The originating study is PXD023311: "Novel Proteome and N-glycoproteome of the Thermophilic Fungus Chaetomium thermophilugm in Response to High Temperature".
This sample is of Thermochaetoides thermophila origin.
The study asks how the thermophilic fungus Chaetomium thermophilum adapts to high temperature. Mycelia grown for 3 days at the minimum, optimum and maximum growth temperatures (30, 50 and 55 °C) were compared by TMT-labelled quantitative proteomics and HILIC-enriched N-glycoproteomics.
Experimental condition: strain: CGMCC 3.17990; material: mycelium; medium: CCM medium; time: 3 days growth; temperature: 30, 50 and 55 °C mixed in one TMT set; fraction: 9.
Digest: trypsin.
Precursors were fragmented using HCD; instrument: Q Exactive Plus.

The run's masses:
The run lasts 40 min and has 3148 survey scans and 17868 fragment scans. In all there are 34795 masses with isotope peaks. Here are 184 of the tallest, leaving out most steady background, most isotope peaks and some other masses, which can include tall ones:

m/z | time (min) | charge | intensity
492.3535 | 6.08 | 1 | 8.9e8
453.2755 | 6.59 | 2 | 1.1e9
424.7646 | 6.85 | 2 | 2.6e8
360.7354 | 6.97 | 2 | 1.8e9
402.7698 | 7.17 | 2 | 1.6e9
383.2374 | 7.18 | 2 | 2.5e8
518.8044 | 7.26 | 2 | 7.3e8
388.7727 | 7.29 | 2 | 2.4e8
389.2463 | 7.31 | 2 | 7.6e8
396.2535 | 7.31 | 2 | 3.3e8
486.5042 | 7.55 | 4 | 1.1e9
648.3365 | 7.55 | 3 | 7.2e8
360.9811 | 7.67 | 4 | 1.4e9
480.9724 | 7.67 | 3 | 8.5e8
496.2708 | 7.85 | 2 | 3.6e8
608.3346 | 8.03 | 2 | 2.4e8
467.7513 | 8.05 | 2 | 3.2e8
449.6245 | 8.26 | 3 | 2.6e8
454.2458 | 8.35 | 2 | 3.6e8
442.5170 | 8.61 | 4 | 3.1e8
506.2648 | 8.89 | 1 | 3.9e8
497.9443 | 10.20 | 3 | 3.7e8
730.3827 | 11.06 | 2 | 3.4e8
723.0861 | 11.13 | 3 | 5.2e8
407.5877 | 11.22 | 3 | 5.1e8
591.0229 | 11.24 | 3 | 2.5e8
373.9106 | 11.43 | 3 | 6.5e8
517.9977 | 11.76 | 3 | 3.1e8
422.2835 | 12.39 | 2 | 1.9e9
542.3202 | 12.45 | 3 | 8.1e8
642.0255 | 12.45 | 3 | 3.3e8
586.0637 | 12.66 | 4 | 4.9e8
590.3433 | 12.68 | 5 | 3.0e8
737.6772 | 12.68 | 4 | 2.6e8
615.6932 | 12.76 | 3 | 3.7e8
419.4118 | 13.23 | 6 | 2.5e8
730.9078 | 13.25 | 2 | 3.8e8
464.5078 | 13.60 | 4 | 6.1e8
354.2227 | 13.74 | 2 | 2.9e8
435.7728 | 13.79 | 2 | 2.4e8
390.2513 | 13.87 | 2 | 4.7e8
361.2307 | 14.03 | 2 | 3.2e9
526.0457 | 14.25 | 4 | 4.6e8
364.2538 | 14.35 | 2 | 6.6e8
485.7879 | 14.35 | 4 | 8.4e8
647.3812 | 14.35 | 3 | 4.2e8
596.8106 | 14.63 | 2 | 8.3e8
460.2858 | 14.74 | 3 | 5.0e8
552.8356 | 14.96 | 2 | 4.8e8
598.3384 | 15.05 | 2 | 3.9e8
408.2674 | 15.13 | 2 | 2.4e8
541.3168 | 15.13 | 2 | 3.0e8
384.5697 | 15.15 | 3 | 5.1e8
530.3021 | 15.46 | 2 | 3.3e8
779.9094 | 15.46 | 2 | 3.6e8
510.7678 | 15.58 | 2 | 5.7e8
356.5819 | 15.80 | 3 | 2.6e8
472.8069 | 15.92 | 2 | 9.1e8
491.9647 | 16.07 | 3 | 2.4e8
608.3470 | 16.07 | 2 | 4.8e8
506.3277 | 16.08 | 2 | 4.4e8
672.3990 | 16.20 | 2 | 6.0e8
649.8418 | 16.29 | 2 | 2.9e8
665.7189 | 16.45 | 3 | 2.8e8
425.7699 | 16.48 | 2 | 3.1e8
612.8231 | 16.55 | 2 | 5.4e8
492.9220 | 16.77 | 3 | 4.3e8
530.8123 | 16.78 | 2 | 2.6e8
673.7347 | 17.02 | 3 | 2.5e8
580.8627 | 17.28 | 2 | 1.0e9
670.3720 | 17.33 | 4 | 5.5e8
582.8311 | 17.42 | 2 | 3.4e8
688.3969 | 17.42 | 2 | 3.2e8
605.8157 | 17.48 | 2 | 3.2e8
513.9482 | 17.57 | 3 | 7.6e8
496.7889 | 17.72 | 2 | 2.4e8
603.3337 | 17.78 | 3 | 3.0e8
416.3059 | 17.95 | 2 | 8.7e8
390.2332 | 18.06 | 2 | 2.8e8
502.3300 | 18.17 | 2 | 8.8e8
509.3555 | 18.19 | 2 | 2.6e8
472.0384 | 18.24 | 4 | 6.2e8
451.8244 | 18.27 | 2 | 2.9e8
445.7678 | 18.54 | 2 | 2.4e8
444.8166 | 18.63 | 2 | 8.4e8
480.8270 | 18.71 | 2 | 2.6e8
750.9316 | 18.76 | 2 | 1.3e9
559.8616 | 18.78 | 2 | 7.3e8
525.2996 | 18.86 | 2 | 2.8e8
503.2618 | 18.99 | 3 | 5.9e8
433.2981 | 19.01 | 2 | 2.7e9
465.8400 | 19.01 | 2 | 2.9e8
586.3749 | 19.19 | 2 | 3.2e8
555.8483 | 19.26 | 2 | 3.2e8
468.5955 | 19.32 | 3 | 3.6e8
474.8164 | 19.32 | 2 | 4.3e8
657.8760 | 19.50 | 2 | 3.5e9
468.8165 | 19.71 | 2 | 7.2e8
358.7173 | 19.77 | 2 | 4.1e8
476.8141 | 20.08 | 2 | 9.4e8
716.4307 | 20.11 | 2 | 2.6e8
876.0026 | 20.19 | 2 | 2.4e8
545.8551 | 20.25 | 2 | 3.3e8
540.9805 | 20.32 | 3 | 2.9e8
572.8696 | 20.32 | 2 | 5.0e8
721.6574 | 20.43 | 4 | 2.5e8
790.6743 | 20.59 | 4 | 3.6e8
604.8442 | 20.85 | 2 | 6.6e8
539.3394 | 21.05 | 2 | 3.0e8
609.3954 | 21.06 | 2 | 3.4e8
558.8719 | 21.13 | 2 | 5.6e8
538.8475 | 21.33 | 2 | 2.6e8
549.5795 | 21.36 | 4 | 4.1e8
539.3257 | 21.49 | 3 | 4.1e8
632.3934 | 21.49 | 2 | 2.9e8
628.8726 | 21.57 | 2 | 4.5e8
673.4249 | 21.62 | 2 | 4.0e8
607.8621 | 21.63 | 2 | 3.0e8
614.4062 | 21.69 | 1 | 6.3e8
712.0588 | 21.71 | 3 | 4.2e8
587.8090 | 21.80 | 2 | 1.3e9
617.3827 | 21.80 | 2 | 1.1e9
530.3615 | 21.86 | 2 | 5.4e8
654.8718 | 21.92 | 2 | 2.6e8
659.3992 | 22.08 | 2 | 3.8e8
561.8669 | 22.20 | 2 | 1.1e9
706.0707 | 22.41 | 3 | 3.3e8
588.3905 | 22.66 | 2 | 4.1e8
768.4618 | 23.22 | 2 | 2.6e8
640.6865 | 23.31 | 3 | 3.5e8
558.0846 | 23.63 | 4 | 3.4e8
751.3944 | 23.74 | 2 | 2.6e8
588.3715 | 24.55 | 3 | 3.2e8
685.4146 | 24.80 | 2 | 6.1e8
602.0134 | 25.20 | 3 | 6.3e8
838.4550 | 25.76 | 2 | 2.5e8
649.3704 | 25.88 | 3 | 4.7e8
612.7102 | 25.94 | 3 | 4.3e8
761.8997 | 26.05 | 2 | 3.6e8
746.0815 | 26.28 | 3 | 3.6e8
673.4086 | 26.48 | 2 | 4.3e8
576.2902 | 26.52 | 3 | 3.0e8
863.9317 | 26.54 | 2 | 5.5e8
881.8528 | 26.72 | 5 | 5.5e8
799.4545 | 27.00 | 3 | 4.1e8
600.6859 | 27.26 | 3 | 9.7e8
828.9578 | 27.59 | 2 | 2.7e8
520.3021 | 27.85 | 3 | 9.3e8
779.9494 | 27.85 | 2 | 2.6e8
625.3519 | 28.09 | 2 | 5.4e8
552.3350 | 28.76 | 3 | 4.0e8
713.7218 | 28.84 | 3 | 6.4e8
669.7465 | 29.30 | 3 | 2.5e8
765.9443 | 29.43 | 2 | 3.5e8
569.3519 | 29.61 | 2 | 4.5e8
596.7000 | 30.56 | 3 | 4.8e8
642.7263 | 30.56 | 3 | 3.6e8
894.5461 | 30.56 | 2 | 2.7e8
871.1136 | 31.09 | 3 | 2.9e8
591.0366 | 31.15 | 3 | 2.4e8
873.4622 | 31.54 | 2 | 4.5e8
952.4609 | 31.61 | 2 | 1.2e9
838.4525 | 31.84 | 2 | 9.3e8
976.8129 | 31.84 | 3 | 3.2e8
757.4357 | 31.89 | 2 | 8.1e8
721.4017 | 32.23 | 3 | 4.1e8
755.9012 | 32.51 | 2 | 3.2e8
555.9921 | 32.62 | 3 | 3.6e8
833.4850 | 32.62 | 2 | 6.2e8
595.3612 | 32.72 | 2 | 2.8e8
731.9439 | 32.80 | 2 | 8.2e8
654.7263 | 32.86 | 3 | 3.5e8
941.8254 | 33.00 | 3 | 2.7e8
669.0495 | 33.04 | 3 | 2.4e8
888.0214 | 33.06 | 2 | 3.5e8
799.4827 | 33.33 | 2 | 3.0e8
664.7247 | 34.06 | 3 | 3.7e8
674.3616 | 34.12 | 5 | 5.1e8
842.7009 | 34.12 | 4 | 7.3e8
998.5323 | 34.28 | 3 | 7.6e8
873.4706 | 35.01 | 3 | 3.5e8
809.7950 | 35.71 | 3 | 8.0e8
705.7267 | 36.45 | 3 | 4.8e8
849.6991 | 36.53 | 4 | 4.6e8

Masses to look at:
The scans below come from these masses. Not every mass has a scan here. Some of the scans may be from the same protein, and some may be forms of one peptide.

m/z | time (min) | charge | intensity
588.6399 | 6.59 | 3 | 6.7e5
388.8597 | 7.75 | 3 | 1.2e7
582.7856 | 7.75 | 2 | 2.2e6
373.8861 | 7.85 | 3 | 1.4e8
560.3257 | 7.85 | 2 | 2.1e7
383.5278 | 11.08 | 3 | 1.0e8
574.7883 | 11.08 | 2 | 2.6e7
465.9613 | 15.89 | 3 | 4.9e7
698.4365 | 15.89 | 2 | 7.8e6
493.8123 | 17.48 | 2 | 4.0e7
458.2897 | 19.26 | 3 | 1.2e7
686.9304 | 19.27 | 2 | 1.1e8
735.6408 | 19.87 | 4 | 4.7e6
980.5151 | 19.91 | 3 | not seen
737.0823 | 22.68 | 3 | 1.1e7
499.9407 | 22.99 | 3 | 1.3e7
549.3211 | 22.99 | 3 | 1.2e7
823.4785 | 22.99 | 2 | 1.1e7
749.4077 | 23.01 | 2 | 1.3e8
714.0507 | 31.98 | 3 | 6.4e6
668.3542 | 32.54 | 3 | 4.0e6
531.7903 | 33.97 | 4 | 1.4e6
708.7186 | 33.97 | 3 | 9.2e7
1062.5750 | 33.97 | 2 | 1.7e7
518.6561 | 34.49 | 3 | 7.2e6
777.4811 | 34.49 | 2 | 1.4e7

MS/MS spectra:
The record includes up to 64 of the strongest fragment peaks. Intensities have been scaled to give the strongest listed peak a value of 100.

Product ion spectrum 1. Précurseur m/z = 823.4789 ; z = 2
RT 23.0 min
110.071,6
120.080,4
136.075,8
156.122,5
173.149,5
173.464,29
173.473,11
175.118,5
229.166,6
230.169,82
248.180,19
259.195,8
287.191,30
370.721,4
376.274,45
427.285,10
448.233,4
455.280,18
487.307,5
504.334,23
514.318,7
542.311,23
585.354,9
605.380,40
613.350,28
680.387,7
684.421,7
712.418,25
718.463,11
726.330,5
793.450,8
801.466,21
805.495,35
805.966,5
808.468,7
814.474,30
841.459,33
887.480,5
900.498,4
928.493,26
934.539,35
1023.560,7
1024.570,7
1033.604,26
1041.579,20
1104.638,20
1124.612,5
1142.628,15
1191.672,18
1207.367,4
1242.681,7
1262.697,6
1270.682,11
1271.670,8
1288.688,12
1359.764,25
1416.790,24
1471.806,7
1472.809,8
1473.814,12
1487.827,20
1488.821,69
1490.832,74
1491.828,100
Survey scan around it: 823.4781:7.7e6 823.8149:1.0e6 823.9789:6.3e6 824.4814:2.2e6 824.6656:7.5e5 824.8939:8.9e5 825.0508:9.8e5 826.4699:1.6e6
Annotated peaks:
y1 +K[+229.1629]: 376.274
y2 +Q: 504.334
y3 +T: 605.380
y4 +L: 718.463
y5 +S: 805.495
y6 +E: 934.539
y7 +V: 1033.604
y8 +A: 1104.638
y9 +S: 1191.672
y11 +PA: 1359.764
y11²⁺: 680.387
b1 +[+229.1629]-G: 287.191
b3 +PA: 455.280
b4 +S: 542.311
b5 +A: 613.350
b6 +V: 712.418
b7 +E: 841.459
b8 +S: 928.493
b9 +L: 1041.579
b10 +T: 1142.628
b11 +Q: 1270.682
y2-NH3: 487.307
b9-H2O: 1023.560
b10-H2O: 1124.612
a1: 259.195
a3: 427.285
a4: 514.318
a5: 585.354
a6: 684.421
a8: 900.498
a11: 1242.681
precursor-H2O²⁺: 814.474
cleaved tag: 230.169
b9-H2O iso1: 1024.570
Peptide call: [+229.1629]-GPASAVESLTQK[+229.1629]
Assignment confidence: very high
Alternative assignments: none in contention

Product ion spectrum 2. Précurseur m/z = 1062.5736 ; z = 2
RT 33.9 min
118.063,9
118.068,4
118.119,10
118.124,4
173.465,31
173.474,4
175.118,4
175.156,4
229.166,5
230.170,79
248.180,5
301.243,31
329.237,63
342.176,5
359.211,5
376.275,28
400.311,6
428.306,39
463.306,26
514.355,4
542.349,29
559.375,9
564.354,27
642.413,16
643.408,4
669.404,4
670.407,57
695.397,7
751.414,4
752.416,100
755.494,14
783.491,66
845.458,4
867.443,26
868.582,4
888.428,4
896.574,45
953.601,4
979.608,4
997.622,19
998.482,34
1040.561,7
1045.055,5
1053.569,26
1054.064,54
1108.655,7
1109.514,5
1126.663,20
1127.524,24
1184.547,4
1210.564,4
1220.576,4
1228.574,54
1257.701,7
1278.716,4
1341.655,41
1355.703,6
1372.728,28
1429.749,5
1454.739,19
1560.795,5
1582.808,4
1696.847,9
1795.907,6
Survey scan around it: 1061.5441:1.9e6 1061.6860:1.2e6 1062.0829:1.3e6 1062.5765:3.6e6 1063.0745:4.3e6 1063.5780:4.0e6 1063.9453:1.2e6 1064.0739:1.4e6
Annotated peaks:
y1 +K[+229.1629]: 376.275
y2 +S: 463.306
y3 +T: 564.354
y4 +M: 695.397
y5 +G: 752.416
y6 +D: 867.443
y7 +M: 998.482
y8 +E: 1127.524
y9 +T: 1228.574
y10 +L: 1341.655
y11 +L: 1454.739
y12 +Q: 1582.808
y13 +N: 1696.847
y14 +V: 1795.907
b1 +[+229.1629]-V: 329.237
b2 +V: 428.306
b3 +N: 542.349
b4 +Q: 670.407
b5 +L: 783.491
b6 +L: 896.574
b7 +T: 997.622
b8 +E: 1126.663
b9 +M: 1257.701
b10 +D: 1372.728
b11 +G: 1429.749
b12 +M: 1560.795
y8-H2O: 1109.514
y9-H2O: 1210.564
b7-H2O: 979.608
b8-H2O: 1108.655
b10-NH3: 1355.703
a1: 301.243
a2: 400.311
a3: 514.355
a4: 642.413
a5: 755.494
a6: 868.582
precursor-H2O²⁺: 1053.569
precursor-NH3²⁺: 1054.064
VNQ internal: 342.176
cleaved tag: 230.170
Peptide call: [+229.1629]-VVNQLLTEMDGMTSK[+229.1629]
Assignment confidence: very high
Alternative assignments: none in contention

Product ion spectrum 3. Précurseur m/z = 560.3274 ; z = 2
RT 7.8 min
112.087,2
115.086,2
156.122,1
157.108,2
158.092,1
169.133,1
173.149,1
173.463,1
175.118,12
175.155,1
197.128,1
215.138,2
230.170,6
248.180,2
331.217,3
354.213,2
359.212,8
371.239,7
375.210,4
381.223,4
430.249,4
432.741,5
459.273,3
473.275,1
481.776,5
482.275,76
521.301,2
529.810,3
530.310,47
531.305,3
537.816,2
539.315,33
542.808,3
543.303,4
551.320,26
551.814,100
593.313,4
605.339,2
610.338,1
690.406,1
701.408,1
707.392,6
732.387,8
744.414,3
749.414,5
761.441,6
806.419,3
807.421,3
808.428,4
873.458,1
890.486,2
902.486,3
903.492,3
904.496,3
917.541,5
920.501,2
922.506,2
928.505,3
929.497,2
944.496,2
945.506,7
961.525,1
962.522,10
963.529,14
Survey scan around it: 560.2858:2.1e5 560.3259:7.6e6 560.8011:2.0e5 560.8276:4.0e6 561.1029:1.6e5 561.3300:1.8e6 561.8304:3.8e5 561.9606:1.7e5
Annotated peaks:
y1 +R: 175.118
y3 +PV: 371.239
y5 +YR: 690.406
y6 +A: 761.441
y6²⁺: 381.223
b1 +[+229.1629]-E: 359.212
b2 +A: 430.249
b3 +Y: 593.313
b4 +R: 749.414
b4²⁺: 375.210
b6²⁺ +PV: 473.275
y1-H2O: 157.108
y1-NH3: 158.092
y3-NH3: 354.213
y6-NH3: 744.414
b4-NH3: 732.387
b6-NH3: 928.505
a1: 331.217
precursor-H2O²⁺: 551.320
precursor-NH3²⁺: 551.814
PV-CO internal: 169.133
PV internal: 197.128
immonium R-NH3: 112.087
cleaved tag: 230.170
Peptide call: [+229.1629]-EAYRPVR
Assignment confidence: very high
Alternative assignments: none in contention

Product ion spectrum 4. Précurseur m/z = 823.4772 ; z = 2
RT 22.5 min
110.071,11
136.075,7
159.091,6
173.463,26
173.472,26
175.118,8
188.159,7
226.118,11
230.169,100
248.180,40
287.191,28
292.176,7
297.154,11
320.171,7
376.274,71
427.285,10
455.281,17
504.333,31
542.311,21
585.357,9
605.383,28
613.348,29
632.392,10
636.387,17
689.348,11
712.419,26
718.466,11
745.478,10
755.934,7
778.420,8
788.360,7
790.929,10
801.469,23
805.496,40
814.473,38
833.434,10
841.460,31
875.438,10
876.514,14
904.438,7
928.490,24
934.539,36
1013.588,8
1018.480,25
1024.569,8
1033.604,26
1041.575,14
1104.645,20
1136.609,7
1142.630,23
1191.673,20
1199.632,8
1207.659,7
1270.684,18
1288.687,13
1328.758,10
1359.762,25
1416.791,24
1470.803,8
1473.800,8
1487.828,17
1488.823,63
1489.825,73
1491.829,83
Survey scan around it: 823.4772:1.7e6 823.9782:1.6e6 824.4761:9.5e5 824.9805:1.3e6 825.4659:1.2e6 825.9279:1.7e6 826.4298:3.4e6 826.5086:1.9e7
The same precursor as scan 1. Recurring here: scan 1's y3, y4, y5, y6, y7, y8, y9 and y11.
Annotated peaks:
y1 +K[+229.1629]: 376.274
y2 +Q: 504.333
y3 +T: 605.383
y4 +L: 718.466
y5 +S: 805.496
y6 +E: 934.539
y7 +V: 1033.604
y8 +A: 1104.645
y9 +S: 1191.673
y11 +PA: 1359.762
b1 +[+229.1629]-G: 287.191
b3 +PA: 455.281
b4 +S: 542.311
b5 +A: 613.348
b6 +V: 712.419
b7 +E: 841.460
b8 +S: 928.490
b9 +L: 1041.575
b10 +T: 1142.630
b11 +Q: 1270.684
a3: 427.285
a5: 585.357
a9: 1013.588
precursor-H2O²⁺: 814.473
cleaved tag: 230.169
Peptide call: [+229.1629]-GPASAVESLTQK[+229.1629]
Assignment confidence: very high
Alternative assignments: none in contention

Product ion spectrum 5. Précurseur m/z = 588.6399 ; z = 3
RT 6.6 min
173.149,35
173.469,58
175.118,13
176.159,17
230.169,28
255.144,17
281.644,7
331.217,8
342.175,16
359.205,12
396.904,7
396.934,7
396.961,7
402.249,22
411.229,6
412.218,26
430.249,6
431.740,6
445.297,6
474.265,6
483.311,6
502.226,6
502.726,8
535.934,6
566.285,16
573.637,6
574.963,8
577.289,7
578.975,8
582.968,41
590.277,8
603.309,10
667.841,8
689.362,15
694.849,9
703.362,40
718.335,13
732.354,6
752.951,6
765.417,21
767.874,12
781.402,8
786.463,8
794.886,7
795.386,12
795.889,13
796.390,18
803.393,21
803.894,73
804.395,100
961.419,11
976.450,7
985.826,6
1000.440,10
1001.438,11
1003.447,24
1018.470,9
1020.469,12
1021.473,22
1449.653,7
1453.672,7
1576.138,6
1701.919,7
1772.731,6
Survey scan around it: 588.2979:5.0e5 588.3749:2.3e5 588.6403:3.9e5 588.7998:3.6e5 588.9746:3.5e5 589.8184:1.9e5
Annotated peaks:
y1 +R: 175.118
y3 +PS: 359.205
y5²⁺ +SK[+229.1629]: 402.249
y9²⁺: 667.841
b2 +[+229.1629]-EA: 430.249
b3 +C[+57.0215]: 590.277
b4 +Q: 718.335
b6 +NE: 961.419
b8²⁺ +SK[+229.1629]: 703.362
y3-NH3: 342.175
y5-NH3: 786.463
b8-NH3²⁺: 694.849
a1: 331.217
precursor-NH3³⁺: 582.968
cleaved tag: 230.169
Peptide call: [+229.1629]-EAC[+57.0215]QNESK[+229.1629]PSR
Assignment confidence: moderate
Alternative assignments: none in contention

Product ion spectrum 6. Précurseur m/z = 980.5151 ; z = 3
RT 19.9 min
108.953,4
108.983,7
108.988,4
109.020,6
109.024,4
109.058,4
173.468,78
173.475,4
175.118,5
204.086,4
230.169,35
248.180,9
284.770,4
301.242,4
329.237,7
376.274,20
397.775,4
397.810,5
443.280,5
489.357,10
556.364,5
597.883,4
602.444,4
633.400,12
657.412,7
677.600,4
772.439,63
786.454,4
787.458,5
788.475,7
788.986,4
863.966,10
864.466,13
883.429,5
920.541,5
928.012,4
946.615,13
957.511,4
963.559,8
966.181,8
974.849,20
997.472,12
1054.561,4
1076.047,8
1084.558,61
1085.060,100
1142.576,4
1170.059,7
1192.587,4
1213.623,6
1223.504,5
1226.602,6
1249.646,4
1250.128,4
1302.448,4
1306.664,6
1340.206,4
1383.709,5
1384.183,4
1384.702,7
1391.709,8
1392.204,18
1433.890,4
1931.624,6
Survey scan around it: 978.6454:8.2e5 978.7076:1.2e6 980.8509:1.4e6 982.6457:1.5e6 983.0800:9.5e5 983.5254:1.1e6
Annotated peaks:
y1 +K[+229.1629]: 376.274
y2 +L: 489.357
y3 +I: 602.444
y7: 946.615
y13²⁺: 863.966
y18²⁺: 1084.558
y20²⁺ +TD: 1192.587
b1 +[+229.1629]-V: 329.237
b2 +N: 443.280
b3 +L: 556.364
b4 +T: 657.412
b5 +D: 772.439
b10: 1213.623
b16²⁺: 997.472
y18-NH3²⁺: 1076.047
a1: 301.242
precursor-NH3³⁺: 974.849
cleaved tag: 230.169
y13²⁺ iso1: 864.466
y18²⁺ iso1: 1085.060
Peptide call: [+229.1629]-VNLTDPSGAEHREENDTATAILK[+229.1629]
Assignment confidence: high
Alternative assignments: none in contention

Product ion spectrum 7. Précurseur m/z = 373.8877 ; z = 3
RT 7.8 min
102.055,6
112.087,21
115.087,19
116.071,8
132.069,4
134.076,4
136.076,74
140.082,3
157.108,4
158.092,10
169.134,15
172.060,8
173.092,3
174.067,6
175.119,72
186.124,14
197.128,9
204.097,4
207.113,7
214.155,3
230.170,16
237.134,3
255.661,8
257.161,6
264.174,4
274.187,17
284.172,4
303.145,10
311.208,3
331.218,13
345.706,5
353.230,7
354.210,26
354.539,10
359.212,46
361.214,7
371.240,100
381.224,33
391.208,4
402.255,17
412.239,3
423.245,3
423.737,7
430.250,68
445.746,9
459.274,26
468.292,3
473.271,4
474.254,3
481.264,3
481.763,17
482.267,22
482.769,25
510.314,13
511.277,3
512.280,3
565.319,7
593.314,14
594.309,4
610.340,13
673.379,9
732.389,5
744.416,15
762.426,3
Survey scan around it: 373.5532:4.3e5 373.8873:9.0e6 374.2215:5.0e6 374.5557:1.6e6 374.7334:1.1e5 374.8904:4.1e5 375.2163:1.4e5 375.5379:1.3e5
Same neutral mass as scan 3, at another charge and at about the same time. Shared peaks include that scan's b1, b2, b3, b6²⁺, y1, y3 and y6²⁺.
Annotated peaks:
y1 +R: 175.119
y2 +V: 274.187
y3 +P: 371.240
y3²⁺: 186.124
y4²⁺ +R: 264.174
y5²⁺ +Y: 345.706
y6²⁺ +A: 381.224
b1 +[+229.1629]-E: 359.212
b2 +A: 430.250
b3 +Y: 593.314
b5²⁺ +RP: 423.737
b6²⁺ +V: 473.271
y1-H2O: 157.108
y1-NH3: 158.092
y2-NH3: 257.161
y3-H2O: 353.230
y3-NH3: 354.210
y4-NH3: 510.314
y4-NH3²⁺: 255.661
y5-NH3: 673.379
y6-NH3: 744.416
b2-H2O: 412.239
b4-NH3: 732.389
a1: 331.218
a2: 402.255
a3: 565.319
PV-CO internal: 169.134
PV internal: 197.128
AYR internal: 391.208
immonium E: 102.055
immonium R-NH3: 112.087
immonium Y: 136.076
cleaved tag: 230.170
Peptide call: [+229.1629]-EAYRPVR
Assignment confidence: very high
Alternative assignments: none in contention

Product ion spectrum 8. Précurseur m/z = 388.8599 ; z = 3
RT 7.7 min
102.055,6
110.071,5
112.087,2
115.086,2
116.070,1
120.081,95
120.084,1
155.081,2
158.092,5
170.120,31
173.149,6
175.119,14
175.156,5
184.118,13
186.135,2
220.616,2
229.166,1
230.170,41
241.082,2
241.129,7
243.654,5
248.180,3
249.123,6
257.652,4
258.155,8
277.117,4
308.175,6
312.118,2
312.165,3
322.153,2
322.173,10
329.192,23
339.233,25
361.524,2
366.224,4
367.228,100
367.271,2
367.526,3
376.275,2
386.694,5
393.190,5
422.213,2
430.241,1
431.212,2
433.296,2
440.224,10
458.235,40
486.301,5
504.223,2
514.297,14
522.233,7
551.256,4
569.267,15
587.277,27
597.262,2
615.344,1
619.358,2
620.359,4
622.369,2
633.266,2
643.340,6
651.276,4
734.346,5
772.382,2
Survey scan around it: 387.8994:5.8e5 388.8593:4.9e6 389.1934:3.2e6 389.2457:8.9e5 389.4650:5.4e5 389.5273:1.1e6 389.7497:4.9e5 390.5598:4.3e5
Annotated peaks:
y1 +R: 175.119
y2 +M[+15.9949]: 322.153
y3 +A: 393.190
y4 +E: 522.233
y5 +E: 651.276
b1 +[+229.1629]-H: 367.228
b1²⁺: 184.118
b2 +F: 514.297
b2²⁺: 257.652
b3 +E: 643.340
b3²⁺: 322.173
b4 +E: 772.382
b4²⁺: 386.694
b5²⁺ +A: 422.213
y1-NH3: 158.092
y2-CH4SO: 258.155
y3-CH4SO: 329.192
y4-CH4SO: 458.235
y4-H2O: 504.223
y5-CH4SO: 587.277
y5-H2O: 633.266
y6-CH4SO: 734.346
a1: 339.233
a2: 486.301
a3: 615.344
precursor-CH4SO³⁺: 367.526
FE-CO internal: 249.123
FE internal: 277.117
immonium E: 102.055
immonium H: 110.071
immonium R-NH3: 112.087
immonium F: 120.081
cleaved tag: 230.170
Peptide call: [+229.1629]-HFEEAM[+15.9949]R
Assignment confidence: very high
Alternative assignments: none in contention

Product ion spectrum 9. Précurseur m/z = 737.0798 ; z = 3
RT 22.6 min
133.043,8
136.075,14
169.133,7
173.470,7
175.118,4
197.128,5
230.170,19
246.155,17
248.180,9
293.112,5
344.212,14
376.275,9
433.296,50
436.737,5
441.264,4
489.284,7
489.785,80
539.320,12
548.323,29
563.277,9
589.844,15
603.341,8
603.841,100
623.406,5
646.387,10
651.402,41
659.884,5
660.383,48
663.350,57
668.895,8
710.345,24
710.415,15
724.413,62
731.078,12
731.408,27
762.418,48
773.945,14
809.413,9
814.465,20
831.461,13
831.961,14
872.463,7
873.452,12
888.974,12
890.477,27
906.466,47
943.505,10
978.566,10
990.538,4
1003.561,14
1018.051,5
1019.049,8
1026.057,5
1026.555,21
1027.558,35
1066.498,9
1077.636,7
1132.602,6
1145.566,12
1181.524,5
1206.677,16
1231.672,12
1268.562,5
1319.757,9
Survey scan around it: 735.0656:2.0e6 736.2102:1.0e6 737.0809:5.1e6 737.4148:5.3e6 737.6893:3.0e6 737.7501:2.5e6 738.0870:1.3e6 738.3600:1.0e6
Annotated peaks:
y1 +K[+229.1629]: 376.275
y2 +G: 433.296
y3 +D: 548.323
y4 +D: 663.350
y5 +V: 762.418
y6 +Q: 890.477
y7 +I: 1003.561
y8 +E: 1132.602
y9 +V: 1231.672
b4: 978.566
b4²⁺: 489.785
b5 +V: 1077.636
b5²⁺: 539.320
b6 +E: 1206.677
b6²⁺: 603.841
b7 +I: 1319.757
b7²⁺: 660.383
b8²⁺ +Q: 724.413
b9²⁺ +V: 773.945
b10²⁺ +D: 831.461
b11²⁺ +D: 888.974
y6-H2O: 872.463
y6-NH3: 873.452
y6-H2O²⁺: 436.737
precursor-H2O³⁺: 731.078
precursor-NH3³⁺: 731.408
cleaved tag: 230.170
b10²⁺ iso1: 831.961
Peptide call: [+229.1629]-EK[+229.1629]FDVEIQVDDGK[+229.1629]
Assignment confidence: very high
Alternative assignments: none in contention
Probable co-eluting peptide: [+229.1629]-NPPIYESDC[+57.0215]PVFTTDAR/3 at m/z 737.69, with y1 175.118, y2 246.155, b2 441.264, y5 563.277, b4 651.402, y6 710.345, y7 809.413, b5 814.465, y8 906.466, b6 943.505, y9 1066.498, b8 1145.566, y10 1181.524, y11 1268.562

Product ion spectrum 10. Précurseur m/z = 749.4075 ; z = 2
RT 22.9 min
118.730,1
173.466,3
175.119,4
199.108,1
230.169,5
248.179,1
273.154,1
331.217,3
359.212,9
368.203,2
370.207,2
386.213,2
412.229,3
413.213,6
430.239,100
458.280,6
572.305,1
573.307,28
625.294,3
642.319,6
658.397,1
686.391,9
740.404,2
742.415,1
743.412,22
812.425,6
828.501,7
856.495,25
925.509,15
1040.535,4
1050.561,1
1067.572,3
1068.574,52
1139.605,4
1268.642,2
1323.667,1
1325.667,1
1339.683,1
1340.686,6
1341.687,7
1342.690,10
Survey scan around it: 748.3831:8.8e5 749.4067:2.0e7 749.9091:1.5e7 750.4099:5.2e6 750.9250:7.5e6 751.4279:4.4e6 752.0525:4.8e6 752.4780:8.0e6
Annotated peaks:
y1 +R: 175.119
y4 +PTG: 430.239
y6 +PD: 642.319
y8 +GI: 812.425
y9 +I: 925.509
y10 +D: 1040.535
y11 +V: 1139.605
b1 +[+229.1629]-E: 359.212
b2 +V: 458.280
b3 +D: 573.307
b4 +I: 686.391
b5 +G: 743.412
b6 +I: 856.495
b8 +PD: 1068.574
y4-H2O: 412.229
y4-NH3: 413.213
y6-NH3: 625.294
b8-H2O: 1050.561
a1: 331.217
a4: 658.397
a6: 828.501
precursor-H2O²⁺: 740.404
PT internal: 199.108
cleaved tag: 230.169
Peptide call: [+229.1629]-EVDIGIPDPTGR
Assignment confidence: very high
Alternative assignments: none in contention

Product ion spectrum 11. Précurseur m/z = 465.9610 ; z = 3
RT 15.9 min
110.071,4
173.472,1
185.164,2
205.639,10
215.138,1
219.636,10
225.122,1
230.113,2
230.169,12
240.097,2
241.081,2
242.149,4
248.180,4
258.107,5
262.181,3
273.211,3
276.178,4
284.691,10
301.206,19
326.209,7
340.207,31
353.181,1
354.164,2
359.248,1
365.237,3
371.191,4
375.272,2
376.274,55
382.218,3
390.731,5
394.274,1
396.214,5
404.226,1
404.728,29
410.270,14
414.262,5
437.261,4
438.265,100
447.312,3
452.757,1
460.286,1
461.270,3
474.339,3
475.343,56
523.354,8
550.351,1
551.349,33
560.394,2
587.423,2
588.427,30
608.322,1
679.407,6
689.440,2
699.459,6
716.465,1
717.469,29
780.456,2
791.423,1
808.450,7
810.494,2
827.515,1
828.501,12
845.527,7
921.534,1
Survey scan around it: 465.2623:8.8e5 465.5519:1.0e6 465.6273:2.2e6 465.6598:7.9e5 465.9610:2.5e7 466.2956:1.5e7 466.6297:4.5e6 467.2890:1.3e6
Annotated peaks:
y1 +K[+229.1629]: 376.274
y2 +V: 475.343
y3 +L: 588.427
y4 +E: 717.469
y5 +Q: 845.527
b1 +[+229.1629]-A: 301.206
b2 +H: 438.265
b2²⁺: 219.636
b3 +I: 551.349
b3²⁺: 276.178
b4 +Q: 679.407
b4²⁺: 340.207
b5 +E: 808.450
b5²⁺: 404.728
b6 +L: 921.534
b6²⁺: 461.270
y1-NH3: 359.248
y4-H2O: 699.459
y5-H2O: 827.515
y5-NH3: 828.501
y5-H2O²⁺: 414.262
b5-NH3: 791.423
b5-NH3²⁺: 396.214
b6-NH3²⁺: 452.757
a1: 273.211
a2: 410.270
a3: 523.354
a5: 780.456
precursor-NH3³⁺: 460.286
QE-CO internal: 230.113
QE-H2O internal: 240.097
IQ internal: 242.149
QE internal: 258.107
IQE-H2O internal: 353.181
IQE internal: 371.191
immonium H: 110.071
cleaved tag: 230.169
Peptide call: [+229.1629]-AHIQELVK[+229.1629]
Assignment confidence: very high
Alternative assignments: none in contention

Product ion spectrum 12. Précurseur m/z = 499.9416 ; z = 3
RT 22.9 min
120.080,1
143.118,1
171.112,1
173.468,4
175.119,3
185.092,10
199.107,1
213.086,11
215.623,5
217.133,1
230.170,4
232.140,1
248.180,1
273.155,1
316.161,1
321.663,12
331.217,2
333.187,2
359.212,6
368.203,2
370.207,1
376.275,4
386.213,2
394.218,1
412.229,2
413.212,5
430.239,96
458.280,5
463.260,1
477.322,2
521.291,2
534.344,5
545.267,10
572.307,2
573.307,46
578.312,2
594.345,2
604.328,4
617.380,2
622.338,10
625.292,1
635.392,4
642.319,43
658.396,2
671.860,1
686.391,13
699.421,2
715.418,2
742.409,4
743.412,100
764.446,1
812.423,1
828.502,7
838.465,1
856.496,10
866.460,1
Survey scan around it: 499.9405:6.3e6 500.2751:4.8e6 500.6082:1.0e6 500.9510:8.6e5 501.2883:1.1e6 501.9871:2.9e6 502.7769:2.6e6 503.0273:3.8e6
Same neutral mass as scan 10, in a different charge state and at about the same time. Recurring here: that scan's b3, b4, b5, b6, y1, y4, y6 and y8.
Annotated peaks:
y1 +R: 175.119
y2 +G: 232.140
y3 +T: 333.187
y4 +P: 430.239
y4²⁺: 215.623
y5 +D: 545.267
y6 +P: 642.319
y6²⁺: 321.663
y8 +GI: 812.423
y9²⁺ +I: 463.260
b1 +[+229.1629]-E: 359.212
b2 +V: 458.280
b3 +D: 573.307
b4 +I: 686.391
b5 +G: 743.412
b6 +I: 856.496
y3-NH3: 316.161
y4-H2O: 412.229
y4-NH3: 413.212
y6-NH3: 625.292
a1: 331.217
a4: 658.396
a5: 715.418
a6: 828.502
IG-CO internal: 143.118
IG internal: 171.112
PD-CO internal: 185.092
PT internal: 199.107
PD internal: 213.086
cleaved tag: 230.170
Peptide call: [+229.1629]-EVDIGIPDPTGR
Assignment confidence: very high
Alternative assignments: none in contention

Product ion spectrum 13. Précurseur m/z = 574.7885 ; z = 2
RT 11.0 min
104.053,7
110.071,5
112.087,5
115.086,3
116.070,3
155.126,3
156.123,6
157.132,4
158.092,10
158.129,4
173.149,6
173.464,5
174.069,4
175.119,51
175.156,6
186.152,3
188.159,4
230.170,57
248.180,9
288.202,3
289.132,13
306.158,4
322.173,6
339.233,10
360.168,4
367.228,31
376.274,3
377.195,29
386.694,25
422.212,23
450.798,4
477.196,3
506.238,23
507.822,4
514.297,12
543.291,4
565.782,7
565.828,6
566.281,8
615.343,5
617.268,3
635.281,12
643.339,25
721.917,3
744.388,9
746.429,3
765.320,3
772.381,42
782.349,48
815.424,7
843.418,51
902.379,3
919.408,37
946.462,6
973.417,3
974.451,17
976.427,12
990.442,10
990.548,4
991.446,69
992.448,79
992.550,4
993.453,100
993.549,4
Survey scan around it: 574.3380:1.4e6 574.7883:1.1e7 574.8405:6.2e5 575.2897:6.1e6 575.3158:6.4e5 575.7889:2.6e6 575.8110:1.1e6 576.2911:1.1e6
Compared with scan 8, the neutral mass is about 16.00 Da lighter. Recurring here: that scan's b1, b2, b3, b4, b4²⁺, b5²⁺ and y1. Moved by the same mass: that scan's y2 to 306.158, y3 to 377.195, y4 to 506.238, y5 to 635.281.
Annotated peaks:
y1 +R: 175.119
y2 +M: 306.158
y3 +A: 377.195
y4 +E: 506.238
y5 +E: 635.281
y6 +F: 782.349
b1 +[+229.1629]-H: 367.228
b2 +F: 514.297
b3 +E: 643.339
b4 +E: 772.381
b4²⁺: 386.694
b5 +A: 843.418
b5²⁺: 422.212
b6 +M: 974.451
y1-NH3: 158.092
y2-NH3: 289.132
y3-NH3: 360.168
y5-H2O: 617.268
y6-NH3: 765.320
a1: 339.233
a3: 615.343
a4: 744.388
a5: 815.424
a6: 946.462
precursor-H2O²⁺: 565.782
precursor-NH3²⁺: 566.281
FEEA internal: 477.196
immonium M: 104.053
immonium H: 110.071
immonium R-NH3: 112.087
cleaved tag: 230.170
Peptide call: [+229.1629]-HFEEAMR
Assignment confidence: very high
Alternative assignments: none in contention

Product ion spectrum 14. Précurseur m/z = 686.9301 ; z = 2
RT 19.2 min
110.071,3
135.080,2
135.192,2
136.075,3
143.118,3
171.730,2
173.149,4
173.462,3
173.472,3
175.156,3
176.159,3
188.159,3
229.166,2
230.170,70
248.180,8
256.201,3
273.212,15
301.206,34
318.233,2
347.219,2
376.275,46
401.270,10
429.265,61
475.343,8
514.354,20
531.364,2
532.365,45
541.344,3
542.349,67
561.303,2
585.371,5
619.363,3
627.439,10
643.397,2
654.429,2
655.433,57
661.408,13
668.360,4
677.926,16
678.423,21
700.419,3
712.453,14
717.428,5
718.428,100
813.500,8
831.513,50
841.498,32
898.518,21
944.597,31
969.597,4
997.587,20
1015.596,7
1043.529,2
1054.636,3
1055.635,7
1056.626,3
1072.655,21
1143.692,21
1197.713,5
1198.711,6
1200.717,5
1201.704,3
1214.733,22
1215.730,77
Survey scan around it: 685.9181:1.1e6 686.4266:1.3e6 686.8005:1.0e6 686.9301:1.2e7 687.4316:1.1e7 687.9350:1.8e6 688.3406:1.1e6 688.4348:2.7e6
Annotated peaks:
y1 +K[+229.1629]: 376.275
y2 +V: 475.343
y3 +G: 532.365
y4 +E: 661.408
y5 +G: 718.428
y6 +I: 831.513
y7 +L: 944.597
y8 +Q: 1072.655
b1 +[+229.1629]-A: 301.206
b2 +Q: 429.265
b3 +L: 542.349
b4 +I: 655.433
b5 +G: 712.453
b6 +E: 841.498
b7 +G: 898.518
b8 +V: 997.587
y4-H2O: 643.397
y5-H2O: 700.419
y6-H2O: 813.500
y8-H2O: 1054.636
y8-NH3: 1055.635
a1: 273.212
a2: 401.270
a3: 514.354
a4: 627.439
a8: 969.597
precursor-H2O²⁺: 677.926
precursor-NH3²⁺: 678.423
cleaved tag: 230.170
Peptide call: [+229.1629]-AQLIGEGVK[+229.1629]
Assignment confidence: very high
Alternative assignments: none in contention

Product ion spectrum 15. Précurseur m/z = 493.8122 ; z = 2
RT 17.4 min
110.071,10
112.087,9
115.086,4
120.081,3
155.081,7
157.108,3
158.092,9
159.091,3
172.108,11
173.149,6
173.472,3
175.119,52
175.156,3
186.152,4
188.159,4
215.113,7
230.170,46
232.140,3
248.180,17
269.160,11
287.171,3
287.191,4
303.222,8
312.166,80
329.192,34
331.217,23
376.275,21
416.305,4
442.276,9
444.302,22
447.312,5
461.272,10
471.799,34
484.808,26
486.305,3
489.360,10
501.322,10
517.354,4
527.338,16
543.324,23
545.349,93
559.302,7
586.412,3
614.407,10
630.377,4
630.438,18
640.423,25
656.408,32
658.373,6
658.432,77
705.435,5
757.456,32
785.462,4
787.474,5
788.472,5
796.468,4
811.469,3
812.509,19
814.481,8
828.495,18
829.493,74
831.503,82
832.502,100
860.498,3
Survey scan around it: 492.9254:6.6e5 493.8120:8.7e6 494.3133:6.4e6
Annotated peaks:
y1 +R: 175.119
y2 +G: 232.140
y3 +P: 329.192
y4 +I: 442.276
y5 +T: 543.324
y6 +L: 656.408
b1 +[+229.1629]-T: 331.217
b2 +L: 444.302
b3 +T: 545.349
b4 +I: 658.432
b6 +PG: 812.509
y1-H2O: 157.108
y1-NH3: 158.092
y2-NH3: 215.113
y3-NH3: 312.166
b3-H2O: 527.338
b4-H2O: 640.423
a1: 303.222
a2: 416.305
a3: 517.354
a4: 630.438
precursor-H2O²⁺: 484.808
PG internal: 155.081
immonium R-NH3: 112.087
cleaved tag: 230.170
Peptide call: [+229.1629]-TLTIPGR
Assignment confidence: very high
Alternative assignments: none in contention

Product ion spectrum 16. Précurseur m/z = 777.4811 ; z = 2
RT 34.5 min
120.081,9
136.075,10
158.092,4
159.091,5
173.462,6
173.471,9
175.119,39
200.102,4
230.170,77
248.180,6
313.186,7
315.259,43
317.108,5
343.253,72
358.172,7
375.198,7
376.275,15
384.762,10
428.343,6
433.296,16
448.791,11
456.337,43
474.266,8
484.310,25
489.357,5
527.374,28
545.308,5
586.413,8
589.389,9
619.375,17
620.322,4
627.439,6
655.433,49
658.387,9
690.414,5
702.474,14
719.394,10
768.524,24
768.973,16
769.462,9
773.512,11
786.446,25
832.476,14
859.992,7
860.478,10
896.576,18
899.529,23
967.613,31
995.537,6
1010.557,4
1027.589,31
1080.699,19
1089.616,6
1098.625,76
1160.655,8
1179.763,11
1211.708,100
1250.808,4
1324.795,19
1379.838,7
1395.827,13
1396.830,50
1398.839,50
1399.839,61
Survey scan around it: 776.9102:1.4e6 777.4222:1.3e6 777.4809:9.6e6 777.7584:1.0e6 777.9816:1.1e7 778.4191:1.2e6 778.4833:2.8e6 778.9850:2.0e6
Annotated peaks:
y1 +R: 175.119
y3 +AE: 375.198
y4 +V: 474.266
y6 +AI: 658.387
y7 +Q: 786.446
y8 +I: 899.529
y9 +Q: 1027.589
y10 +A: 1098.625
y11 +I: 1211.708
b1 +[+229.1629]-I: 343.253
b2 +I: 456.337
b3 +A: 527.374
b4 +Q: 655.433
b6 +IQ: 896.576
b7 +A: 967.613
b8 +I: 1080.699
b9 +V: 1179.763
b10 +A: 1250.808
b11 +E: 1379.838
y1-NH3: 158.092
y3-NH3: 358.172
y9-NH3: 1010.557
a1: 315.259
a2: 428.343
a4: 627.439
precursor-NH3²⁺: 768.973
AQ internal: 200.102
IAQ internal: 313.186
cleaved tag: 230.170
Peptide call: [+229.1629]-IIAQIQAIVAER
Assignment confidence: very high
Alternative assignments: none in contention
Probable co-eluting peptide: [+229.1629]-VLFIASNDAFVM[+15.9949]SAWGK[+229.1629]/3 at m/z 777.42, with y1 376.275, y2 433.296, b3 589.389, y3 619.375, y4 690.414, b4 702.474, b5 773.512, b8 1089.616, b9 1160.655

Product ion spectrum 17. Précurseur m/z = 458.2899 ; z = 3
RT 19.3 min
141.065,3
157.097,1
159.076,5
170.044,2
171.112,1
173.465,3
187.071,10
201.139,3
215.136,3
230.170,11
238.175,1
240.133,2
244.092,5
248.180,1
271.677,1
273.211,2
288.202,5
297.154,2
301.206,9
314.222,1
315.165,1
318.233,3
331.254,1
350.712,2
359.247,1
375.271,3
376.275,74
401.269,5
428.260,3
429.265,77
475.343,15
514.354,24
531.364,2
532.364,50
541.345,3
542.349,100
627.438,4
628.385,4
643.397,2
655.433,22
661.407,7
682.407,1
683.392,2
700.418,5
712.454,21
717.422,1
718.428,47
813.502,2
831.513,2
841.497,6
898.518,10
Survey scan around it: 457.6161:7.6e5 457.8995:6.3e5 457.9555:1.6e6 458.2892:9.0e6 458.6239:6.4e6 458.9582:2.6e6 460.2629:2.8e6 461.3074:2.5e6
Same neutral mass as scan 14, in a different charge state and at about the same time. Shared peaks include scan 14's b6, b7, y1, y2, y3, y4, y5 and y6.
Annotated peaks:
y1 +K[+229.1629]: 376.275
y2 +V: 475.343
y2²⁺: 238.175
y3 +G: 532.364
y4 +E: 661.407
y5 +G: 718.428
y6 +I: 831.513
b1 +[+229.1629]-A: 301.206
b2 +Q: 429.265
b3 +L: 542.349
b4 +I: 655.433
b5 +G: 712.454
b6 +E: 841.497
b7 +G: 898.518
y1-NH3: 359.247
y4-H2O: 643.397
y5-H2O: 700.418
y5-H2O²⁺: 350.712
y6-H2O: 813.502
a1: 273.211
a2: 401.269
a3: 514.354
a4: 627.438
GV internal: 157.097
GE-CO internal: 159.076
IG internal: 171.112
GE internal: 187.071
GEG internal: 244.092
cleaved tag: 230.170
Peptide call: [+229.1629]-AQLIGEGVK[+229.1629]
Assignment confidence: very high
Alternative assignments: none in contention

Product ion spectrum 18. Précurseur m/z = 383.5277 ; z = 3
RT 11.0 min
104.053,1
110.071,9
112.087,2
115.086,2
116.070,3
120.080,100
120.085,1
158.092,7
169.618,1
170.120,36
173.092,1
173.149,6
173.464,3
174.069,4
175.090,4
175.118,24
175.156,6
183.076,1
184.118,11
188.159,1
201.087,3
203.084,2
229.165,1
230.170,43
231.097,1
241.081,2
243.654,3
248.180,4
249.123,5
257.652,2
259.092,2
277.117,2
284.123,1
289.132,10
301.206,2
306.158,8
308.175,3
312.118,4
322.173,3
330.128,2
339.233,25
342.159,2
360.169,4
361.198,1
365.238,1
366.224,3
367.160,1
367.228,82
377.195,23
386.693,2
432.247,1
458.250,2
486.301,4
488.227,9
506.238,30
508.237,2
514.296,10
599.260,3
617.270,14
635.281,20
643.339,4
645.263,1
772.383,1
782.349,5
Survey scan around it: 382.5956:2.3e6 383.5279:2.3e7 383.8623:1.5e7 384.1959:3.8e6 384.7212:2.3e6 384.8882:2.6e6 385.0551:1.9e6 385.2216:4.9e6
Same neutral mass as scan 13, at another charge and at about the same time. Shared peaks include scan 13's b4, b4²⁺, y1, y2, y3, y4, y5 and y6.
Annotated peaks:
y1 +R: 175.118
y2 +M: 306.158
y3 +A: 377.195
y4 +E: 506.238
y5 +E: 635.281
y6 +F: 782.349
b1 +[+229.1629]-H: 367.228
b1²⁺: 184.118
b2 +F: 514.296
b2²⁺: 257.652
b3 +E: 643.339
b3²⁺: 322.173
b4 +E: 772.383
b4²⁺: 386.693
y1-NH3: 158.092
y2-NH3: 289.132
y3-NH3: 360.169
y4-H2O: 488.227
y5-H2O: 617.270
a1: 339.233
a2: 486.301
EA-CO internal: 173.092
AM-CO internal: 175.090
EA-H2O internal: 183.076
EA internal: 201.087
AM internal: 203.084
EE-CO internal: 231.097
EE-H2O internal: 241.081
FE-CO internal: 249.123
EE internal: 259.092
FE internal: 277.117
EEA-H2O internal: 312.118
EEA internal: 330.128
immonium M: 104.053
immonium H: 110.071
immonium R-NH3: 112.087
immonium F: 120.080
cleaved tag: 230.170
Peptide call: [+229.1629]-HFEEAMR
Assignment confidence: very high
Alternative assignments: none in contention

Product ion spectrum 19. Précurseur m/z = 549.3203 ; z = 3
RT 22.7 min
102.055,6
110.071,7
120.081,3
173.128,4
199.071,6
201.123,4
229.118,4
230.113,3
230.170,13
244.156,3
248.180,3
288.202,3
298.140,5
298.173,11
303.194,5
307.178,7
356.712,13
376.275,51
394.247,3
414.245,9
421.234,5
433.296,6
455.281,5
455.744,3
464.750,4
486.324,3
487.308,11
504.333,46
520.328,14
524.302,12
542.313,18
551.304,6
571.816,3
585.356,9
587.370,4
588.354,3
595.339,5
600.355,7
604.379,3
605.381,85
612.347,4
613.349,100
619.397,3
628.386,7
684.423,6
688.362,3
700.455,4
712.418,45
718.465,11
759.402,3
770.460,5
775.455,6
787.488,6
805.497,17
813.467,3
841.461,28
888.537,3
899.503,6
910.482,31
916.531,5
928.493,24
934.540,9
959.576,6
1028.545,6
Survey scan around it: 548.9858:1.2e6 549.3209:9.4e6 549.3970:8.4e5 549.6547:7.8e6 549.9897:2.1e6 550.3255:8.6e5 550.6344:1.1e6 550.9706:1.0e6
Same neutral mass as scan 4, in a different charge state and at about the same time. Recurring here: scan 4's b7, b8, y1, y2, y3, y4, y5 and y6.
Annotated peaks:
y1 +K[+229.1629]: 376.275
y2 +Q: 504.333
y3 +T: 605.381
y3²⁺: 303.194
y4 +L: 718.465
y5 +S: 805.497
y6 +E: 934.540
b3 +[+229.1629]-GPA: 455.281
b4 +S: 542.313
b5 +A: 613.349
b6 +V: 712.418
b7 +E: 841.461
b8 +S: 928.493
y2-H2O: 486.324
y2-NH3: 487.308
y2-NH3²⁺: 244.156
y3-H2O: 587.370
y3-NH3: 588.354
y4-H2O: 700.455
y5-H2O: 787.488
y5-H2O²⁺: 394.247
y6-H2O: 916.531
b4-H2O: 524.302
b5-H2O: 595.339
b8-H2O: 910.482
a5: 585.356
a6: 684.423
a7: 813.467
SL-CO internal: 173.128
SL internal: 201.123
VE internal: 229.118
TQ internal: 230.113
immonium E: 102.055
cleaved tag: 230.170
Peptide call: [+229.1629]-GPASAVESLTQK[+229.1629]
Assignment confidence: very high
Alternative assignments: none in contention

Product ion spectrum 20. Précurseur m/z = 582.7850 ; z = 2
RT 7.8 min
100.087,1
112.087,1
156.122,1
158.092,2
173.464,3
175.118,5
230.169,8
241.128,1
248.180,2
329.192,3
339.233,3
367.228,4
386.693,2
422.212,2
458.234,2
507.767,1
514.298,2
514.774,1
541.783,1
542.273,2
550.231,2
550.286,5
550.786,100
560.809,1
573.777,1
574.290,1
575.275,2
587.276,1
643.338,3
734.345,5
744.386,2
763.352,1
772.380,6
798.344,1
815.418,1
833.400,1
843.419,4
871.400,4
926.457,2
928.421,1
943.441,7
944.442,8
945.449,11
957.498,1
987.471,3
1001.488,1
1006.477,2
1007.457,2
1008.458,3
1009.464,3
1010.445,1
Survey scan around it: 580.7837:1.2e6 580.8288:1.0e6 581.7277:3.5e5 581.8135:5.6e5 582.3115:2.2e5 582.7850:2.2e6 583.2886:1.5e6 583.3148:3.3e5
The same neutral mass as scan 8, at another charge and at about the same time. Shared peaks include scan 8's b1, b2, b3, b4, b4²⁺, b5²⁺ and y1.
Annotated peaks:
y1 +R: 175.118
y6: 798.344
b1 +[+229.1629]-H: 367.228
b2 +F: 514.298
b3 +E: 643.338
b4 +E: 772.380
b4²⁺: 386.693
b5 +A: 843.419
b5²⁺: 422.212
y1-NH3: 158.092
y3-CH4SO: 329.192
y4-CH4SO: 458.234
y5-CH4SO: 587.276
y6-CH4SO: 734.345
b6-CH4SO: 926.457
a1: 339.233
a4: 744.386
a5: 815.418
precursor-CH4SO²⁺: 550.786
precursor-H2O²⁺: 573.777
immonium R-NH3: 112.087
cleaved tag: 230.169
Peptide call: [+229.1629]-HFEEAM[+15.9949]R
Assignment confidence: high
Alternative assignments: none in contention

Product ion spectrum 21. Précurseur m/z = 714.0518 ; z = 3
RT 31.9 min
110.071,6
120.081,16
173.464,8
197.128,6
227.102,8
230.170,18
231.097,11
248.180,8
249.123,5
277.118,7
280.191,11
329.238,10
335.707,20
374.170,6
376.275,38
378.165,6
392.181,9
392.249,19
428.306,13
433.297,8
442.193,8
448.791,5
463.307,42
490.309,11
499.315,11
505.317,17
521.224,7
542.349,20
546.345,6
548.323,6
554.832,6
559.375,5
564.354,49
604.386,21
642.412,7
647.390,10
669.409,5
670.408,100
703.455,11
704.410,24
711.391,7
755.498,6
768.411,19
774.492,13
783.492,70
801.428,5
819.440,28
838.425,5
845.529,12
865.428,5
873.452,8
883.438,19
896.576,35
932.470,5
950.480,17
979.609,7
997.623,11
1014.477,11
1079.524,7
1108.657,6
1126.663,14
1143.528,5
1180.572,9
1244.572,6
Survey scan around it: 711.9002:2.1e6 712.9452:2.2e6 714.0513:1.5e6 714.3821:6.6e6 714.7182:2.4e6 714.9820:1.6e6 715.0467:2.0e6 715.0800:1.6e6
Against scan 2, this peptide measures about 16.00 Da heavier. Shared peaks include that scan's b4, b5, b6, b7, b8, y1, y2 and y3. Shifted by that mass: scan 2's y4 to 711.391, y5 to 768.411, y6 to 883.438, y7 to 1014.477, y8 to 1143.528.
Annotated peaks:
y1 +K[+229.1629]: 376.275
y2 +S: 463.307
y3 +T: 564.354
y4 +M[+15.9949]: 711.391
y5 +G: 768.411
y6 +D: 883.438
y7 +M: 1014.477
y8 +E: 1143.528
y9 +T: 1244.572
b1 +[+229.1629]-V: 329.238
b2 +V: 428.306
b3 +N: 542.349
b4 +Q: 670.408
b5 +L: 783.492
b6 +L: 896.576
b7 +T: 997.623
b8 +E: 1126.663
y3-H2O: 546.345
y4-CH4SO: 647.390
y5-CH4SO: 704.410
y6-CH4SO: 819.440
y6-H2O: 865.428
y7-CH4SO: 950.480
y8-CH4SO: 1079.524
y9-CH4SO: 1180.572
b7-H2O: 979.609
b8-H2O: 1108.657
a4: 642.412
a5: 755.498
TE internal: 231.097
cleaved tag: 230.170
Peptide call: [+229.1629]-VVNQLLTEMDGM[+15.9949]TSK[+229.1629]
Assignment confidence: very high
Alternative assignments: none in contention

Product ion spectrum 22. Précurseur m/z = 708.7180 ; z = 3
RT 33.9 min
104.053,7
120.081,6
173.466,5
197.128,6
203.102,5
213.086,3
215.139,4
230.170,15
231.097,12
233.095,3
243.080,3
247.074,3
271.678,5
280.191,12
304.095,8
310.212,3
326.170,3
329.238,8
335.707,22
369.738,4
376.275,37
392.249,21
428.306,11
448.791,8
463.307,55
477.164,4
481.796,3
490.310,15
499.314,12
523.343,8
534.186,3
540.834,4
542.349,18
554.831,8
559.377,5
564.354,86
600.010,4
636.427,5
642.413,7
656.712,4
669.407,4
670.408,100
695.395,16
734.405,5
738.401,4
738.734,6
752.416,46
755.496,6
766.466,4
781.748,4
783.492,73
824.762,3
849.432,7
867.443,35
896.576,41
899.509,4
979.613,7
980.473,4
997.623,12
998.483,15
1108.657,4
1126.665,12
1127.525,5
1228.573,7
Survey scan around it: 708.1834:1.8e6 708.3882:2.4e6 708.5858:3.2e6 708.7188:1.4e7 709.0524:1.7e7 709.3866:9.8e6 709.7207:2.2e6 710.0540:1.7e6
Same neutral mass as scan 2, in a different charge state and at about the same time. Shared peaks include that scan's y2, y3, y4, y5, y6, y7, y8 and y9.
Annotated peaks:
y1 +K[+229.1629]: 376.275
y2 +S: 463.307
y3 +T: 564.354
y4 +M: 695.395
y5 +G: 752.416
y6 +D: 867.443
y7 +M: 998.483
y8 +E: 1127.525
y9 +T: 1228.573
b1 +[+229.1629]-V: 329.238
b2 +V: 428.306
b3 +N: 542.349
b4 +Q: 670.408
b5 +L: 783.492
b6 +L: 896.576
b7 +T: 997.623
b8 +E: 1126.665
y5-H2O: 734.405
y6-H2O: 849.432
y7-H2O: 980.473
b5-NH3: 766.466
b7-H2O: 979.613
b8-H2O: 1108.657
a4: 642.413
a5: 755.496
LT-H2O internal: 197.128
TE-CO internal: 203.102
TE-H2O internal: 213.086
LT internal: 215.139
TE internal: 231.097
MT internal: 233.095
MD internal: 247.074
MDG internal: 304.095
TEMD internal: 477.164
immonium M: 104.053
cleaved tag: 230.170
Peptide call: [+229.1629]-VVNQLLTEMDGMTSK[+229.1629]
Assignment confidence: very high
Alternative assignments: none in contention

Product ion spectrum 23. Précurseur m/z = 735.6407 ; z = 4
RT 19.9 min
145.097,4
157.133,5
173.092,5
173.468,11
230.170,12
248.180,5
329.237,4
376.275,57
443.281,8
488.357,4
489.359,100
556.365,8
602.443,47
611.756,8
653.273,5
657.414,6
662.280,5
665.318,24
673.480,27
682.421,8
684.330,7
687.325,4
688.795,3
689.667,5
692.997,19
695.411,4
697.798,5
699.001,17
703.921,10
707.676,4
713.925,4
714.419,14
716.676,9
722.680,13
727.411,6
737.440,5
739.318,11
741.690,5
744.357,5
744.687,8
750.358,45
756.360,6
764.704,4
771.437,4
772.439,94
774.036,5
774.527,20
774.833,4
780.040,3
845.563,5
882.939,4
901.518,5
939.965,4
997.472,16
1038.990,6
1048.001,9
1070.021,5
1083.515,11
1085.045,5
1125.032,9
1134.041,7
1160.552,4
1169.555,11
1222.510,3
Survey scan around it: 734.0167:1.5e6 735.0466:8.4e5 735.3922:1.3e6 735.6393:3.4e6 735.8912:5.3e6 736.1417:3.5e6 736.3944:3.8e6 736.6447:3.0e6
The same neutral mass as scan 6, in a different charge state and at about the same time. Recurring here: scan 6's b2, b3, b4, b5, b16²⁺, y1, y2 and y3.
Annotated peaks:
y1 +K[+229.1629]: 376.275
y2 +L: 489.359
y3 +I: 602.443
y4 +A: 673.480
y5 +T: 774.527
y6 +A: 845.563
b1 +[+229.1629]-V: 329.237
b2 +N: 443.281
b3 +L: 556.365
b4 +T: 657.414
b5 +D: 772.439
b14²⁺: 882.939
b15²⁺ +N: 939.965
b16²⁺ +D: 997.472
b16³⁺: 665.318
b17²⁺ +T: 1048.001
b17³⁺: 699.001
b18²⁺ +A: 1083.515
b18³⁺: 722.680
b19²⁺ +T: 1134.041
b19³⁺: 756.360
b20²⁺ +A: 1169.555
b20³⁺: 780.040
b17-H2O²⁺: 1038.990
b19-H2O²⁺: 1125.032
b20-H2O²⁺: 1160.552
TA-CO internal: 145.097
TA internal: 173.092
cleaved tag: 230.170
Peptide call: [+229.1629]-VNLTDPSGAEHREENDTATAILK[+229.1629]
Assignment confidence: very high
Alternative assignments: none in contention

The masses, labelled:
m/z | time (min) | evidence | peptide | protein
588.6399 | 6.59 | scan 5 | [+229.1629]-EAC[+57.0215]QNESK[+229.1629]PSR (uncertain) | AIM41, if the peptide is right
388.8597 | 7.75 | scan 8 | [+229.1629]-HFEEAM[+15.9949]R | Putative cell division control protein (G0S6Y2)
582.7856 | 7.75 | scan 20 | [+229.1629]-HFEEAM[+15.9949]R | Putative cell division control protein (G0S6Y2)
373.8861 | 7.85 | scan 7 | [+229.1629]-EAYRPVR | Putative cell division control protein (G0S6Y2)
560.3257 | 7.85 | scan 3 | [+229.1629]-EAYRPVR | Putative cell division control protein (G0S6Y2)
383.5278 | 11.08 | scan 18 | [+229.1629]-HFEEAMR | Putative cell division control protein (G0S6Y2)
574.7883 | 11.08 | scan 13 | [+229.1629]-HFEEAMR | Putative cell division control protein (G0S6Y2)
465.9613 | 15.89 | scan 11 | [+229.1629]-AHIQELVK[+229.1629] | Putative SCP160 protein (G0S906)
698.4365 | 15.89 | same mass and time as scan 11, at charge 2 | [+229.1629]-AHIQELVK[+229.1629] | Putative SCP160 protein (G0S906)
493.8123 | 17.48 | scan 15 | [+229.1629]-TLTIPGR | Putative SCP160 protein (G0S906)
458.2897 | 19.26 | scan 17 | [+229.1629]-AQLIGEGVK[+229.1629] | AIM41
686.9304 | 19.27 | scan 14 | [+229.1629]-AQLIGEGVK[+229.1629] | AIM41
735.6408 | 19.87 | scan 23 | [+229.1629]-VNLTDPSGAEHREENDTATAILK[+229.1629] | Putative cell division control protein (G0S6Y2)
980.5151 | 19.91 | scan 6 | [+229.1629]-VNLTDPSGAEHREENDTATAILK[+229.1629] | Putative cell division control protein (G0S6Y2)
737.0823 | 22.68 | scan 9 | [+229.1629]-EK[+229.1629]FDVEIQVDDGK[+229.1629] | Putative SCP160 protein (G0S906)
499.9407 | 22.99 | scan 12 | [+229.1629]-EVDIGIPDPTGR | Putative cell division control protein (G0S6Y2)
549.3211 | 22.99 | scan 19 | [+229.1629]-GPASAVESLTQK[+229.1629] | Putative SCP160 protein (G0S906)
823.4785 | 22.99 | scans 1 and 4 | [+229.1629]-GPASAVESLTQK[+229.1629] | Putative SCP160 protein (G0S906)
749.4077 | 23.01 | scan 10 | [+229.1629]-EVDIGIPDPTGR | Putative cell division control protein (G0S6Y2)
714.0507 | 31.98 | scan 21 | [+229.1629]-VVNQLLTEMDGM[+15.9949]TSK[+229.1629] | Putative cell division control protein (G0S6Y2)
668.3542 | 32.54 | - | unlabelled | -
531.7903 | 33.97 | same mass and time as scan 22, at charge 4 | [+229.1629]-VVNQLLTEMDGMTSK[+229.1629] | Putative cell division control protein (G0S6Y2)
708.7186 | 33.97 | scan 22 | [+229.1629]-VVNQLLTEMDGMTSK[+229.1629] | Putative cell division control protein (G0S6Y2)
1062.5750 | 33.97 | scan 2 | [+229.1629]-VVNQLLTEMDGMTSK[+229.1629] | Putative cell division control protein (G0S6Y2)
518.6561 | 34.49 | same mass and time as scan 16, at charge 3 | [+229.1629]-IIAQIQAIVAER | Putative SCP160 protein (G0S906)
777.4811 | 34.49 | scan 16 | [+229.1629]-IIAQIQAIVAER | Putative SCP160 protein (G0S906)

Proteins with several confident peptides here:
- Scans 1, 4, 9, 11, 15, 16 and 19: 5 peptides of Putative SCP160 protein (CTHT_0044100, G0S906, Chaetomium thermophilum). These scans cover residues 131-137, 673-684, 728-740, 1000-1011 and 1074-1081 of its 1279 residues.
- Scans 2, 3, 6, 7, 8, 10, 12, 13, 18, 20, 21, 22 and 23: 5 peptides of Putative cell division control protein (CTHT_0027280, G0S6Y2, Chaetomium thermophilum). These scans cover residues 12-34, 157-163, 382-393, 617-631 and 753-759 of its 819 residues.